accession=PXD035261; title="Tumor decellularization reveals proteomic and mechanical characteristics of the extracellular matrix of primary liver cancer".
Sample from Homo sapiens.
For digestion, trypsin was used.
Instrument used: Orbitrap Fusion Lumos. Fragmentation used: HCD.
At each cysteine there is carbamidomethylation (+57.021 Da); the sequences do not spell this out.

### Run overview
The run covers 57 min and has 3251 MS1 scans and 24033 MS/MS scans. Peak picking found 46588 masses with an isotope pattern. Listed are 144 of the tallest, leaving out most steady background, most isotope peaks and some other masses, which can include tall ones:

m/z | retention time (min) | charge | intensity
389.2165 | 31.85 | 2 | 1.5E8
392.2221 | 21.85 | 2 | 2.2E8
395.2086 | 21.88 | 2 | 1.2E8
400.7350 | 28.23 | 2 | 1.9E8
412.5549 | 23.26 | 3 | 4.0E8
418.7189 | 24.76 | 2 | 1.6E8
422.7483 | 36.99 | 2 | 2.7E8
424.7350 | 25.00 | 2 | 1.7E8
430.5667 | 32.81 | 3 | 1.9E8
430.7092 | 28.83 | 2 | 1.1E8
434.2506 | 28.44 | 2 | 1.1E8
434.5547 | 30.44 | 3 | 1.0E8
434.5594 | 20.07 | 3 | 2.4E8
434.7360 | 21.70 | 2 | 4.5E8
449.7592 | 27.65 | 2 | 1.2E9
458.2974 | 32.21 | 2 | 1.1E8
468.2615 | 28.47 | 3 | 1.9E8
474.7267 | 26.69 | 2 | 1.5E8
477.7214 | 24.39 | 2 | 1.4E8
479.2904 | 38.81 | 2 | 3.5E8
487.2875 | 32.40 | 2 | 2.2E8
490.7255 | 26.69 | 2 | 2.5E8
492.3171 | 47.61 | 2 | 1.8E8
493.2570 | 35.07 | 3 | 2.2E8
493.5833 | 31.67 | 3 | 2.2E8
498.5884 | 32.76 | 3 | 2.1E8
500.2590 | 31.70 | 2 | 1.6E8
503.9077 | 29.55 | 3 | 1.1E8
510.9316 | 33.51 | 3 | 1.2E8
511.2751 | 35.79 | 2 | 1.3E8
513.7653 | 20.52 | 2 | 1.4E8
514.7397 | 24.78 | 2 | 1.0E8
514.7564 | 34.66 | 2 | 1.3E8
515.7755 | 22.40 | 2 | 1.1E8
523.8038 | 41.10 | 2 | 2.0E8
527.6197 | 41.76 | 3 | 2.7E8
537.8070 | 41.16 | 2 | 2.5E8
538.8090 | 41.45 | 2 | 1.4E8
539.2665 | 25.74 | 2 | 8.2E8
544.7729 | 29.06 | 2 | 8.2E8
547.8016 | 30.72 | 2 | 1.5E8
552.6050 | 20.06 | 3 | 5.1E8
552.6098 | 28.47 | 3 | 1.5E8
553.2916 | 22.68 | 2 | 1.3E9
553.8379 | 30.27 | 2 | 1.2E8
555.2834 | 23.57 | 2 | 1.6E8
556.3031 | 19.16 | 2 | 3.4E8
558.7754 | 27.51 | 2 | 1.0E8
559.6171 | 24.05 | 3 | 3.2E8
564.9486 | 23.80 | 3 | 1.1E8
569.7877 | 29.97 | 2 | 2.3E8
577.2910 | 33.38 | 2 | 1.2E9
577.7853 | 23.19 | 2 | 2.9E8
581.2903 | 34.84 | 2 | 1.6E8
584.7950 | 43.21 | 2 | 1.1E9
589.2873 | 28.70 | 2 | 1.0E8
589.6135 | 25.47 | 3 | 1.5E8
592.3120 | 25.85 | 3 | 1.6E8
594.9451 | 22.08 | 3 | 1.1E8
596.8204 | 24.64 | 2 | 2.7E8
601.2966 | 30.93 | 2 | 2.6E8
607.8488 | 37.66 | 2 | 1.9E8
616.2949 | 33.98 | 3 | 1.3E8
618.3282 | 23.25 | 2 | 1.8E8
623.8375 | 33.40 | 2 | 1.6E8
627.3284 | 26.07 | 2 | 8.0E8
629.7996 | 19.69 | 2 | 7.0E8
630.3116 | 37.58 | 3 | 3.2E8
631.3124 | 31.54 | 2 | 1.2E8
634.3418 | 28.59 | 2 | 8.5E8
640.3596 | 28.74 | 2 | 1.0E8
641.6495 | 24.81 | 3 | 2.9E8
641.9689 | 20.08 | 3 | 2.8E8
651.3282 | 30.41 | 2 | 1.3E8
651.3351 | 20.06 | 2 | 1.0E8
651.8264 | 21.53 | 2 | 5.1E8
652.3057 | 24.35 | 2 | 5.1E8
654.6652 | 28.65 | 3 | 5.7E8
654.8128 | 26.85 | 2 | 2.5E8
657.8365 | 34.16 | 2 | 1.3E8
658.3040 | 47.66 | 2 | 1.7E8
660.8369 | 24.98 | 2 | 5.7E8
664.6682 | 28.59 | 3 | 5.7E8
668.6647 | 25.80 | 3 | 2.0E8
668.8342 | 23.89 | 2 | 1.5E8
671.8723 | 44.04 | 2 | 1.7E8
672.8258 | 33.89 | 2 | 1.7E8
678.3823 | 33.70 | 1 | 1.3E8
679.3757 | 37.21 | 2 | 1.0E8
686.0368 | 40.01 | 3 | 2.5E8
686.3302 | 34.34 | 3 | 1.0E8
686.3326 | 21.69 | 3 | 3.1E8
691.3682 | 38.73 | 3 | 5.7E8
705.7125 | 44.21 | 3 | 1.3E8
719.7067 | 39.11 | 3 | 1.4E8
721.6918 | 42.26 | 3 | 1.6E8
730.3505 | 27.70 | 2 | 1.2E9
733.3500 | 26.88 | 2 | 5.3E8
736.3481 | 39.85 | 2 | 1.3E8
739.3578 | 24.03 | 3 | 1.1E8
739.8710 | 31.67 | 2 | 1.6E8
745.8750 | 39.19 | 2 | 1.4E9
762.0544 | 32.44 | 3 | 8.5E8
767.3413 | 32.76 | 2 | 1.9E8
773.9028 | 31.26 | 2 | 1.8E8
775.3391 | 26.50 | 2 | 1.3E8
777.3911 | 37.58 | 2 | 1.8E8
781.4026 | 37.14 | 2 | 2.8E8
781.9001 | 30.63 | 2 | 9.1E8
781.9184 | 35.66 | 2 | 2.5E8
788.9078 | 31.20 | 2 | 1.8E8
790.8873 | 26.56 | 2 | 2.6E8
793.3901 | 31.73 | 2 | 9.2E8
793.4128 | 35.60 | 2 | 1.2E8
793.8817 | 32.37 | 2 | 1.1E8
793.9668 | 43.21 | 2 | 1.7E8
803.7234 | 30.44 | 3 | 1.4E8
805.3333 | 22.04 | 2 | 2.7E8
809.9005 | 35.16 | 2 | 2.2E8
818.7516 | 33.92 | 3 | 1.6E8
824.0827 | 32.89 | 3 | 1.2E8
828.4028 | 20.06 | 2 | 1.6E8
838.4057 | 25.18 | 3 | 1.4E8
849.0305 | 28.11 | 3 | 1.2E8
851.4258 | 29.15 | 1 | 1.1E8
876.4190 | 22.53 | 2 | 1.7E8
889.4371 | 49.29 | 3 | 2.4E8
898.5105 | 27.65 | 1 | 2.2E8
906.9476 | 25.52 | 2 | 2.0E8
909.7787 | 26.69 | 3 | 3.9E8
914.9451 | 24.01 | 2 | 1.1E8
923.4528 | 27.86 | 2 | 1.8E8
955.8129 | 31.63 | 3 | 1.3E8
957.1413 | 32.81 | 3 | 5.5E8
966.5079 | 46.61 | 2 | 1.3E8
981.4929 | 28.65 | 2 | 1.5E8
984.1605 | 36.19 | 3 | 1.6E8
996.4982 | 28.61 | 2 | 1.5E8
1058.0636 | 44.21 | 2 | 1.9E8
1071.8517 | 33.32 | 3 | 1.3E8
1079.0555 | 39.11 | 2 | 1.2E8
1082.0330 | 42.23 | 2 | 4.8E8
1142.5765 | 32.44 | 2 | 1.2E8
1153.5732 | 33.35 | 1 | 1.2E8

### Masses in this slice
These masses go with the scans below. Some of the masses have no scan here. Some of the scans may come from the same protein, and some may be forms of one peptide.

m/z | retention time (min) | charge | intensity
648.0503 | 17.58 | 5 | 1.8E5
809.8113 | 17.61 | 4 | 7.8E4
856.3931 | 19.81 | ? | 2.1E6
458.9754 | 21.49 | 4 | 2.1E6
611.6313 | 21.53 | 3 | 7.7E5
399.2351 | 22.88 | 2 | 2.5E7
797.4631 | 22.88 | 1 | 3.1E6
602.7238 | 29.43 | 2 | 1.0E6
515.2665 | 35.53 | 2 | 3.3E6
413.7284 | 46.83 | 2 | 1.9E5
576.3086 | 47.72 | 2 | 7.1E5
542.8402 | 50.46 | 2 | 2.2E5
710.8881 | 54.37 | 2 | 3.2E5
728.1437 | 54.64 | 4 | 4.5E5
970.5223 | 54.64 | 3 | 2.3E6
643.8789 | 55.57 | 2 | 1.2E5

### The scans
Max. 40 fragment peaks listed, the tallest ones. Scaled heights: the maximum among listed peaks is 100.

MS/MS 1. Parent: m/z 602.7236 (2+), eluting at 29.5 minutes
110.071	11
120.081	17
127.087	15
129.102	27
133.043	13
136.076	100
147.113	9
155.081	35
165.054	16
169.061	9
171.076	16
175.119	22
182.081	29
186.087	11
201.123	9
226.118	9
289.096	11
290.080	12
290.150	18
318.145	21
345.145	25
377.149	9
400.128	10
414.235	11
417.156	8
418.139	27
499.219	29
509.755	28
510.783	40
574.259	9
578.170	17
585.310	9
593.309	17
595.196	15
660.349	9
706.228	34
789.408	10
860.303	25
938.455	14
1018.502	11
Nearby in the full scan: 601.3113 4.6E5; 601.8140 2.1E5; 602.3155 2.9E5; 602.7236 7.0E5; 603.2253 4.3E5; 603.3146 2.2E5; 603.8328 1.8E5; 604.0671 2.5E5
Best hit: CEQCQPGYY, 0.99
From: Basement membrane-specific heparan sulfate proteoglycan core protein (HSPG2, P98160)
Assigned peaks:
110.071	11	n/a
120.081	17	n/a
127.087	15	int. PG-CO
129.102	27	n/a
133.043	13	a1
136.076	100	imm. Y
147.113	9	n/a
155.081	35	int. PG
165.054	16	n/a
169.061	9	n/a
171.076	16	n/a
175.119	22	n/a
182.081	29	y1
186.087	11	n/a
201.123	9	n/a
226.118	9	int. QP
289.096	11	int. QC
290.080	12	b2
290.150	18	n/a
318.145	21	int. PGY
345.145	25	y2
377.149	9	n/a
400.128	10	b3-H2O
414.235	11	n/a
417.156	8	int. QCQ
418.139	27	b3
499.219	29	y4
509.755	28	n/a
510.783	40	n/a
574.259	9	n/a
578.170	17	b4
585.310	9	n/a
593.309	17	n/a
595.196	15	n/a
660.349	9	n/a
706.228	34	b5
789.408	10	n/a
860.303	25	b7
938.455	14	n/a
1018.502	11	n/a

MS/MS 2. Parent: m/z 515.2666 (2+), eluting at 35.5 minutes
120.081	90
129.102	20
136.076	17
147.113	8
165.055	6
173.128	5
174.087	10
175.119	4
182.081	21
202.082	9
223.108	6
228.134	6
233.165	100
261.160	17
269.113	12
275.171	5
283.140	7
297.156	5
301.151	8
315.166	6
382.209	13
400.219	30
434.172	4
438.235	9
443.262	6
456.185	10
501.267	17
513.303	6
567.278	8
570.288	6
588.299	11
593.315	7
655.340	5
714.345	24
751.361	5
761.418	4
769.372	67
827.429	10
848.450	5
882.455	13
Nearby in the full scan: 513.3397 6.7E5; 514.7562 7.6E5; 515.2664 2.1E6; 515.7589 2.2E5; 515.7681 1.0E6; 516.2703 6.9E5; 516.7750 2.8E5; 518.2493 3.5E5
Best hit: FLGDKVTSY, 0.95
From: Basement membrane-specific heparan sulfate proteoglycan core protein (HSPG2, P98160)
Assigned peaks:
120.081	90	imm. F
129.102	20	n/a
136.076	17	imm. Y
147.113	8	n/a
165.055	6	n/a
173.128	5	n/a
174.087	10	n/a
175.119	4	n/a
182.081	21	y1
202.082	9	n/a
223.108	6	n/a
228.134	6	n/a
233.165	100	a2
261.160	17	b2
269.113	12	y2
275.171	5	n/a
283.140	7	n/a
297.156	5	n/a
301.151	8	int. GDK
315.166	6	n/a
382.209	13	n/a
400.219	30	int. GDKV
434.172	4	n/a
438.235	9	n/a
443.262	6	n/a
456.185	10	n/a
501.267	17	n/a
513.303	6	n/a
567.278	8	n/a
570.288	6	n/a
588.299	11	n/a
593.315	7	n/a
655.340	5	n/a
714.345	24	n/a
751.361	5	y7-H2O
761.418	4	b7
769.372	67	y7
827.429	10	n/a
848.450	5	b8
882.455	13	y8

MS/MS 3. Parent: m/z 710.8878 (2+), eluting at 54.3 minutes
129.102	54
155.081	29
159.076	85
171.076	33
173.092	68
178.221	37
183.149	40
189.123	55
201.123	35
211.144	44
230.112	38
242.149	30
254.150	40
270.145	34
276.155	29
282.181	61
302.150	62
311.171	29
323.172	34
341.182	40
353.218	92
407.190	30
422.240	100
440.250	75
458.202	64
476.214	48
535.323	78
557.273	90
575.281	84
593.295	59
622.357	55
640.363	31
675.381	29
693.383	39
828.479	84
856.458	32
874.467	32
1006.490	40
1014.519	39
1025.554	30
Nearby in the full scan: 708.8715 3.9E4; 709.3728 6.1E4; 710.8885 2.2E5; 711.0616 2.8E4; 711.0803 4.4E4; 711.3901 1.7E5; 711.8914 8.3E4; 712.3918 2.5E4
Best hit: ATFSSVPLAASISAV, 0.90
From: Basement membrane-specific heparan sulfate proteoglycan core protein (HSPG2, P98160)
Assigned peaks:
129.102	54	n/a
155.081	29	b2-H2O
159.076	85	n/a
171.076	33	n/a
173.092	68	b2
178.221	37	n/a
183.149	40	n/a
189.123	55	y2
201.123	35	n/a
211.144	44	n/a
230.112	38	int. AAS
242.149	30	n/a
254.150	40	n/a
270.145	34	n/a
276.155	29	y3
282.181	61	int. PLA
302.150	62	b3-H2O
311.171	29	n/a
323.172	34	n/a
341.182	40	n/a
353.218	92	int. PLAA
407.190	30	b4
422.240	100	n/a
440.250	75	int. PLAAS
458.202	64	n/a
476.214	48	b5-H2O
535.323	78	n/a
557.273	90	n/a
575.281	84	b6-H2O
593.295	59	b6
622.357	55	n/a
640.363	31	n/a
675.381	29	n/a
693.383	39	n/a
828.479	84	y9
856.458	32	b9-H2O
874.467	32	b9
1006.490	40	n/a
1014.519	39	b11-H2O
1025.554	30	n/a

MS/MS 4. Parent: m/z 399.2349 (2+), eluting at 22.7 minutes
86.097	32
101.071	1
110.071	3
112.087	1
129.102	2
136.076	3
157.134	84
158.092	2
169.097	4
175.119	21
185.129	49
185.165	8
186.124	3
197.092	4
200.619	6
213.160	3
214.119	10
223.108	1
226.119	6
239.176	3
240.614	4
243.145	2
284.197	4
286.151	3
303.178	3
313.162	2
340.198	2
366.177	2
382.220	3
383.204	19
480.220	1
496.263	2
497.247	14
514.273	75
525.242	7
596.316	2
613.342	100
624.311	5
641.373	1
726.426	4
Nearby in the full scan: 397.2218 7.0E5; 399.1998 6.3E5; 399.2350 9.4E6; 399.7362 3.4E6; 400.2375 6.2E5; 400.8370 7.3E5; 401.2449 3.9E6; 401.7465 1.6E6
Best hit: ALVNPQR, 0.99
From: Basement membrane-specific heparan sulfate proteoglycan core protein (HSPG2, P98160)
Assigned peaks:
86.097	32	imm. L/I
101.071	1	imm. Q
110.071	3	n/a
112.087	1	imm. R-NH3
129.102	2	n/a
136.076	3	n/a
157.134	84	a2
158.092	2	y1-NH3
169.097	4	n/a
175.119	21	y1
185.129	49	b2
185.165	8	int. LV-CO
186.124	3	int. VN-CO
197.092	4	n/a
200.619	6	n/a
213.160	3	int. LV
214.119	10	int. VN
223.108	1	n/a
226.119	6	int. PQ
239.176	3	n/a
240.614	4	n/a
243.145	2	n/a
284.197	4	b3
286.151	3	y2-NH3
303.178	3	y2
313.162	2	n/a
340.198	2	n/a
366.177	2	n/a
382.220	3	y3-H2O
383.204	19	y3-NH3
480.220	1	n/a
496.263	2	y4-H2O
497.247	14	y4-NH3
514.273	75	y4
525.242	7	n/a
596.316	2	y5-NH3
613.342	100	y5
624.311	5	n/a
641.373	1	n/a
726.426	4	y6

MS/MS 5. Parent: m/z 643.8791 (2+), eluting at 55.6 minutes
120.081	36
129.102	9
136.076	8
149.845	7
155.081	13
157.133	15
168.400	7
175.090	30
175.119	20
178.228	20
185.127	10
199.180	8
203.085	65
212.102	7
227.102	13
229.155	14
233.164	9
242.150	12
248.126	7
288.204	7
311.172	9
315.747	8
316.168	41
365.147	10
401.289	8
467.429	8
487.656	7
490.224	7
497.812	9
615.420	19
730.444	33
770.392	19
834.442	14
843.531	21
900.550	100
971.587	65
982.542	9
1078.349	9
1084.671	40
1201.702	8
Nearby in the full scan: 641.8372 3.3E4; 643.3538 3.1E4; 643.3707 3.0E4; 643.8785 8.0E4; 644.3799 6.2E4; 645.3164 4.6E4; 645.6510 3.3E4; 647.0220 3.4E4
Best hit: MALAGIDTLLIR, 0.99
From: Basement membrane-specific heparan sulfate proteoglycan core protein (HSPG2, P98160)
Assigned peaks:
120.081	36	n/a
129.102	9	n/a
136.076	8	n/a
149.845	7	n/a
155.081	13	n/a
157.133	15	int. AL-CO
168.400	7	n/a
175.090	30	a2
175.119	20	y1
178.228	20	n/a
185.127	10	int. AL
199.180	8	n/a
203.085	65	b2
212.102	7	n/a
227.102	13	n/a
229.155	14	n/a
233.164	9	n/a
242.150	12	int. LAG
248.126	7	n/a
288.204	7	y2
311.172	9	n/a
315.747	8	n/a
316.168	41	b3
365.147	10	n/a
401.289	8	y3
467.429	8	n/a
487.656	7	n/a
490.224	7	n/a
497.812	9	n/a
615.420	19	y5
730.444	33	y6
770.392	19	n/a
834.442	14	n/a
843.531	21	y7
900.550	100	y8
971.587	65	y9
982.542	9	n/a
1078.349	9	n/a
1084.671	40	y10
1201.702	8	n/a

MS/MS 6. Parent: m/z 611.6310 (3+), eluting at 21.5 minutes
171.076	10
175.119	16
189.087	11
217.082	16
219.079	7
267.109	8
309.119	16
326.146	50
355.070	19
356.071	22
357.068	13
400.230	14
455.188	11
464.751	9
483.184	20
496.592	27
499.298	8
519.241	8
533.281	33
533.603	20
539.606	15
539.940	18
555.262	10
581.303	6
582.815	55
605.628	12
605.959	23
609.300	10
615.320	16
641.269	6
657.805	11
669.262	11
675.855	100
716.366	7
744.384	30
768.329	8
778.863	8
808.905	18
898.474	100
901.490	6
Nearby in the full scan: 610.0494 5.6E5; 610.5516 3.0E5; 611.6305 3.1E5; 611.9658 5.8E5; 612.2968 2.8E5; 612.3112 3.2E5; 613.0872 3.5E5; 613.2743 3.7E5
Best hit: SEEHWVHESGRPVQR, 0.99
From: Basement membrane-specific heparan sulfate proteoglycan core protein (HSPG2, P98160)
Assigned peaks:
171.076	10	n/a
175.119	16	y1
189.087	11	a2
217.082	16	b2
219.079	7	n/a
267.109	8	int. EH
309.119	16	n/a
326.146	50	n/a
355.070	19	n/a
356.071	22	n/a
357.068	13	n/a
400.230	14	y7++
455.188	11	a4
464.751	9	y8++
483.184	20	b4
496.592	27	y12+++
499.298	8	y4
519.241	8	n/a
533.281	33	y9++
533.603	20	n/a
539.606	15	y13+++
539.940	18	y13+++ 13C
555.262	10	n/a
581.303	6	n/a
582.815	55	y10++
605.628	12	precursor-H2O+++
605.959	23	precursor-NH3+++
609.300	10	n/a
615.320	16	n/a
641.269	6	a5
657.805	11	n/a
669.262	11	b5
675.855	100	y11++
716.366	7	n/a
744.384	30	y12++
768.329	8	b6
778.863	8	n/a
808.905	18	y13++
898.474	100	n/a
901.490	6	n/a

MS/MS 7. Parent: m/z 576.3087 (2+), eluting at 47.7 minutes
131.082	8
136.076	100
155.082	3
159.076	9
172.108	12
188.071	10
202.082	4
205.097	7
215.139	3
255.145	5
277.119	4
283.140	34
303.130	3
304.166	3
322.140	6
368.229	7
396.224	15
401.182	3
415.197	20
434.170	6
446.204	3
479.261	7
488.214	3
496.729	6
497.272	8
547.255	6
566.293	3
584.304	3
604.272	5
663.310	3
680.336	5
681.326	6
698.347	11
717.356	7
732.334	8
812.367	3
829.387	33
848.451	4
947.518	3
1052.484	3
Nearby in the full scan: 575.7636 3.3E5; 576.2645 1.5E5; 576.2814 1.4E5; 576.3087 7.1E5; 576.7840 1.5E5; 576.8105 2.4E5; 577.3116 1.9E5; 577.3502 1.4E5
Best hit: SKSPAYTLVW, 0.40; alternatively something else, 0.60
From: Basement membrane-specific heparan sulfate proteoglycan core protein (HSPG2, P98160), if the peptide is right
Assigned peaks:
131.082	8	n/a
136.076	100	imm. Y
155.082	3	n/a
159.076	9	n/a
172.108	12	n/a
188.071	10	n/a
202.082	4	n/a
205.097	7	y1
215.139	3	n/a
255.145	5	n/a
277.119	4	n/a
283.140	34	n/a
303.130	3	n/a
304.166	3	y2
322.140	6	n/a
368.229	7	n/a
396.224	15	n/a
401.182	3	n/a
415.197	20	n/a
434.170	6	n/a
446.204	3	n/a
479.261	7	n/a
488.214	3	n/a
496.729	6	n/a
497.272	8	n/a
547.255	6	n/a
566.293	3	n/a
584.304	3	n/a
604.272	5	n/a
663.310	3	n/a
680.336	5	n/a
681.326	6	n/a
698.347	11	n/a
717.356	7	b7-H2O
732.334	8	n/a
812.367	3	n/a
829.387	33	n/a
848.451	4	b8
947.518	3	b9
1052.484	3	n/a

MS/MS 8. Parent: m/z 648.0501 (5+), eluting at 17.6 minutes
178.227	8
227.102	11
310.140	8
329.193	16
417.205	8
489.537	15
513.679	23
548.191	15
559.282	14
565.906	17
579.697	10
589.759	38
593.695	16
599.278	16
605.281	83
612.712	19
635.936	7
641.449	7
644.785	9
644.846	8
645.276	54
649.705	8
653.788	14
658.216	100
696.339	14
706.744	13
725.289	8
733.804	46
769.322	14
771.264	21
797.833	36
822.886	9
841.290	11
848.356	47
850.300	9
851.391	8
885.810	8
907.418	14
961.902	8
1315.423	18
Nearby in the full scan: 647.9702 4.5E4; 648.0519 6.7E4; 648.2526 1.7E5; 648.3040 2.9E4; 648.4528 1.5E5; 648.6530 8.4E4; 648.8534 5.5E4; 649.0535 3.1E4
Best hit: CSCHGHSEACEPETGACQGCQHHTEGPR, 0.99
From: Basement membrane-specific heparan sulfate proteoglycan core protein (HSPG2, P98160)
Assigned peaks:
178.227	8	n/a
227.102	11	int. EP
310.140	8	n/a
329.193	16	y3
417.205	8	y7++
489.537	15	y12+++
513.679	23	b9++
548.191	15	b14+++
559.282	14	y5
565.906	17	y15+++
579.697	10	n/a
589.759	38	y10++
593.695	16	b10++
599.278	16	n/a
605.281	83	n/a
612.712	19	n/a
635.936	7	n/a
641.449	7	n/a
644.785	9	y11-H2O++
644.846	8	n/a
645.276	54	y11-NH3++
649.705	8	n/a
653.788	14	y11++
658.216	100	b11++
696.339	14	y6
706.744	13	b12++
725.289	8	y12-NH3++
733.804	46	y12++
769.322	14	y13++
771.264	21	b13++
797.833	36	y14++
822.886	9	n/a
841.290	11	b15-H2O++
848.356	47	y15++
850.300	9	b15++
851.391	8	n/a
885.810	8	b16++
907.418	14	n/a
961.902	8	n/a
1315.423	18	b11

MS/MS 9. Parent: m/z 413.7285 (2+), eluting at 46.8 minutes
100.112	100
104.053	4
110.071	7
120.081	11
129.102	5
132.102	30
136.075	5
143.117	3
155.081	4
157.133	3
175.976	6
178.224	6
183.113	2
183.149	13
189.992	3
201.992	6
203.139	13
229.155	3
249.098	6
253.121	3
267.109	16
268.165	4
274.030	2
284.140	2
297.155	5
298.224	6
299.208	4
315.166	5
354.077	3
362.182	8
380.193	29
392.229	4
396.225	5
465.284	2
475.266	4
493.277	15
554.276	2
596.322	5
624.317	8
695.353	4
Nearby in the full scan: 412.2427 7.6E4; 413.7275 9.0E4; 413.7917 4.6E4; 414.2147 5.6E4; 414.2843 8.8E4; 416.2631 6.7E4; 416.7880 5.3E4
Best hit: EHLLMAL, 0.98
From: Basement membrane-specific heparan sulfate proteoglycan core protein (HSPG2, P98160)
Assigned peaks:
100.112	100	n/a
104.053	4	imm. M
110.071	7	imm. H
120.081	11	n/a
129.102	5	n/a
132.102	30	y1
136.075	5	n/a
143.117	3	n/a
155.081	4	n/a
157.133	3	n/a
175.976	6	n/a
178.224	6	n/a
183.113	2	n/a
183.149	13	n/a
189.992	3	n/a
201.992	6	n/a
203.139	13	y2
229.155	3	n/a
249.098	6	b2-H2O
253.121	3	n/a
267.109	16	b2
268.165	4	n/a
274.030	2	n/a
284.140	2	n/a
297.155	5	n/a
298.224	6	n/a
299.208	4	n/a
315.166	5	n/a
354.077	3	n/a
362.182	8	b3-H2O
380.193	29	b3
392.229	4	n/a
396.225	5	n/a
465.284	2	a4
475.266	4	b4-H2O
493.277	15	b4
554.276	2	n/a
596.322	5	a5
624.317	8	b5
695.353	4	b6

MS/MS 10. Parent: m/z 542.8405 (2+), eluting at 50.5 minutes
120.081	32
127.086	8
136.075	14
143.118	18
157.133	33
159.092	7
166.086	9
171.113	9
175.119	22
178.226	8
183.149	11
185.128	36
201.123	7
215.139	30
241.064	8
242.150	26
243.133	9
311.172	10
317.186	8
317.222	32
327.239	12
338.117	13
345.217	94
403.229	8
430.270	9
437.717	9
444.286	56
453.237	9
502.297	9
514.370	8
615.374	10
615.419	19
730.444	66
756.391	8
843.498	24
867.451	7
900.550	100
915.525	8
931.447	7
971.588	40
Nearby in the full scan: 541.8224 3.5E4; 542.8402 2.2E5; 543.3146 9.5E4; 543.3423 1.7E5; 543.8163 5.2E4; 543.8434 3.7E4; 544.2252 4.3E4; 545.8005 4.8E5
Against scan 5, the neutral mass is about 202.08 Da lighter. Shared peaks include scan 5's y1, y5, y6, y8 and y9.
Best hit: LAGIDTLLIR, 0.99
From: Basement membrane-specific heparan sulfate proteoglycan core protein (HSPG2, P98160)
Assigned peaks:
120.081	32	n/a
127.086	8	n/a
136.075	14	n/a
143.118	18	int. GI-CO
157.133	33	a2
159.092	7	n/a
166.086	9	n/a
171.113	9	int. GI
175.119	22	y1
178.226	8	n/a
183.149	11	n/a
185.128	36	b2
201.123	7	n/a
215.139	30	int. TL
241.064	8	n/a
242.150	26	b3
243.133	9	n/a
311.172	10	n/a
317.186	8	n/a
317.222	32	n/a
327.239	12	n/a
338.117	13	n/a
345.217	94	n/a
403.229	8	n/a
430.270	9	n/a
437.717	9	n/a
444.286	56	n/a
453.237	9	n/a
502.297	9	n/a
514.370	8	y4
615.374	10	n/a
615.419	19	y5
730.444	66	y6
756.391	8	n/a
843.498	24	n/a
867.451	7	n/a
900.550	100	y8
915.525	8	n/a
931.447	7	n/a
971.588	40	y9

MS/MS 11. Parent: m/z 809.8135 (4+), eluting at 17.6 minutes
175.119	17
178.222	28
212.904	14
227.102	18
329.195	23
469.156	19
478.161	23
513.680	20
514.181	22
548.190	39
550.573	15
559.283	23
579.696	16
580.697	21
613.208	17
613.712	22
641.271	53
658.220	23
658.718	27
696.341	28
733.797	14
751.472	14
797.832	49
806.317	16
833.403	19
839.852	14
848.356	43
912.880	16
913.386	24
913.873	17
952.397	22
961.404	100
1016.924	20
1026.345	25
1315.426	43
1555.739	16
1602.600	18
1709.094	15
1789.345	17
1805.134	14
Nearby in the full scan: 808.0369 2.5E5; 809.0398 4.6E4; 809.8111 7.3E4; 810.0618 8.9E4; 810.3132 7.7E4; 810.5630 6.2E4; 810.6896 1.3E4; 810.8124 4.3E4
Same neutral mass as scan 8, in a different charge state and at about the same time. The peaks in common include scan 8's b11++, b14+++, y3, y5, y6, y12++, y14++ and y15++.
Best hit: CSCHGHSEACEPETGACQGCQHHTEGPR, 0.90
From: Basement membrane-specific heparan sulfate proteoglycan core protein (HSPG2, P98160)
Assigned peaks:
175.119	17	y1
178.222	28	n/a
212.904	14	n/a
227.102	18	int. EP
329.195	23	y3
469.156	19	b8-H2O++
478.161	23	b8++
513.680	20	b9++
514.181	22	b9++ 13C
548.190	39	b14+++
550.573	15	n/a
559.283	23	y5
579.696	16	n/a
580.697	21	n/a
613.208	17	n/a
613.712	22	n/a
641.271	53	y17+++
658.220	23	b11++
658.718	27	b11++ 13C
696.341	28	y6
733.797	14	y12++
751.472	14	n/a
797.832	49	y14++
806.317	16	n/a
833.403	19	y7
839.852	14	y15-NH3++
848.356	43	y15++
912.880	16	y16++
913.386	24	y16++ 13C
913.873	17	n/a
952.397	22	y17-H2O++
961.404	100	y17++
1016.924	20	y18-H2O++
1026.345	25	b9
1315.426	43	b11
1555.739	16	n/a
1602.600	18	n/a
1709.094	15	n/a
1789.345	17	n/a
1805.134	14	n/a

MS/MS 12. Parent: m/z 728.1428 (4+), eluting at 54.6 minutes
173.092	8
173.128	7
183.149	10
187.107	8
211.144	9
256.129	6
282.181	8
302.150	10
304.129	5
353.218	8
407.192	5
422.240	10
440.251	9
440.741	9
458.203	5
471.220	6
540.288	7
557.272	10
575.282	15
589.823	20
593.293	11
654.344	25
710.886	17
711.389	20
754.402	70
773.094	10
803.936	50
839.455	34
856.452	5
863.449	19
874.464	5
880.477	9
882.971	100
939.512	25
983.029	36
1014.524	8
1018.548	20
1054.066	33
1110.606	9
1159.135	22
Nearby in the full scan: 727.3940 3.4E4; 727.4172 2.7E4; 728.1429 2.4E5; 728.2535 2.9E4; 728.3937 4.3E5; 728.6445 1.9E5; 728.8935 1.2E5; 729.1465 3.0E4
Compared with scan 3, the neutral mass is about 1488.78 Da heavier. Recurring here: scan 3's b2, b4, b6 and b9.
Best hit: ATFSSVPLAASISAVSLEVAQPGPSNRPR, 0.99
From: Basement membrane-specific heparan sulfate proteoglycan core protein (HSPG2, P98160)
Assigned peaks:
173.092	8	b2
173.128	7	n/a
183.149	10	int. PL-CO
187.107	8	int. SV
211.144	9	int. PL
256.129	6	n/a
282.181	8	int. PLA
302.150	10	b3-H2O
304.129	5	n/a
353.218	8	int. PLAA
407.192	5	b4
422.240	10	n/a
440.251	9	int. PLAAS
440.741	9	y8++
458.203	5	n/a
471.220	6	n/a
540.288	7	y10++
557.272	10	n/a
575.282	15	b6-H2O
589.823	20	y11++
593.293	11	b6
654.344	25	y12++
710.886	17	y13++
711.389	20	y13++ 13C
754.402	70	y14++
773.094	10	y23+++
803.936	50	y15++
839.455	34	y16++
856.452	5	b9-H2O
863.449	19	y8-NH3
874.464	5	b9
880.477	9	y8
882.971	100	y17++
939.512	25	y18++
983.029	36	y19++
1014.524	8	b11-H2O
1018.548	20	y20++
1054.066	33	y21++
1110.606	9	y22++
1159.135	22	y23++

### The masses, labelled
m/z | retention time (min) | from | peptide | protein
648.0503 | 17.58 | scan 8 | CSCHGHSEACEPETGACQGCQHHTEGPR | HSPG2
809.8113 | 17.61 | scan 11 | CSCHGHSEACEPETGACQGCQHHTEGPR | HSPG2
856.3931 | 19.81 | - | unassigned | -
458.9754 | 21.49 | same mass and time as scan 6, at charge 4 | SEEHWVHESGRPVQR | HSPG2
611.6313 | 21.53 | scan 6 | SEEHWVHESGRPVQR | HSPG2
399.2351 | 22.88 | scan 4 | ALVNPQR | HSPG2
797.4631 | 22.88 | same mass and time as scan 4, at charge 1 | ALVNPQR | HSPG2
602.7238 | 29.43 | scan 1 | CEQCQPGYY | HSPG2
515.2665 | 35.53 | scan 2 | FLGDKVTSY | HSPG2
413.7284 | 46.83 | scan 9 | EHLLMAL | HSPG2
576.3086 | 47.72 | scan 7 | SKSPAYTLVW (only a guess) | HSPG2, if the peptide is right
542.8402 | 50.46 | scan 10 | LAGIDTLLIR | HSPG2
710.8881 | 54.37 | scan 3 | ATFSSVPLAASISAV | HSPG2
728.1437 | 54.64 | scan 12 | ATFSSVPLAASISAVSLEVAQPGPSNRPR | HSPG2
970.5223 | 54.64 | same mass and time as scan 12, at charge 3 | ATFSSVPLAASISAVSLEVAQPGPSNRPR | HSPG2
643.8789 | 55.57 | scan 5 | MALAGIDTLLIR | HSPG2

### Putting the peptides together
- Scans 1, 2, 3, 4, 5, 6, 8, 9, 10, 11 and 12: 10 peptides of Basement membrane-specific heparan sulfate proteoglycan core protein (HSPG2, P98160). These scans cover residues 665-679, 997-1005, 1075-1090, 1159-1195, 1357-1363 and 1495-1523 of its 4391 residues. Scan 7 may belong here too.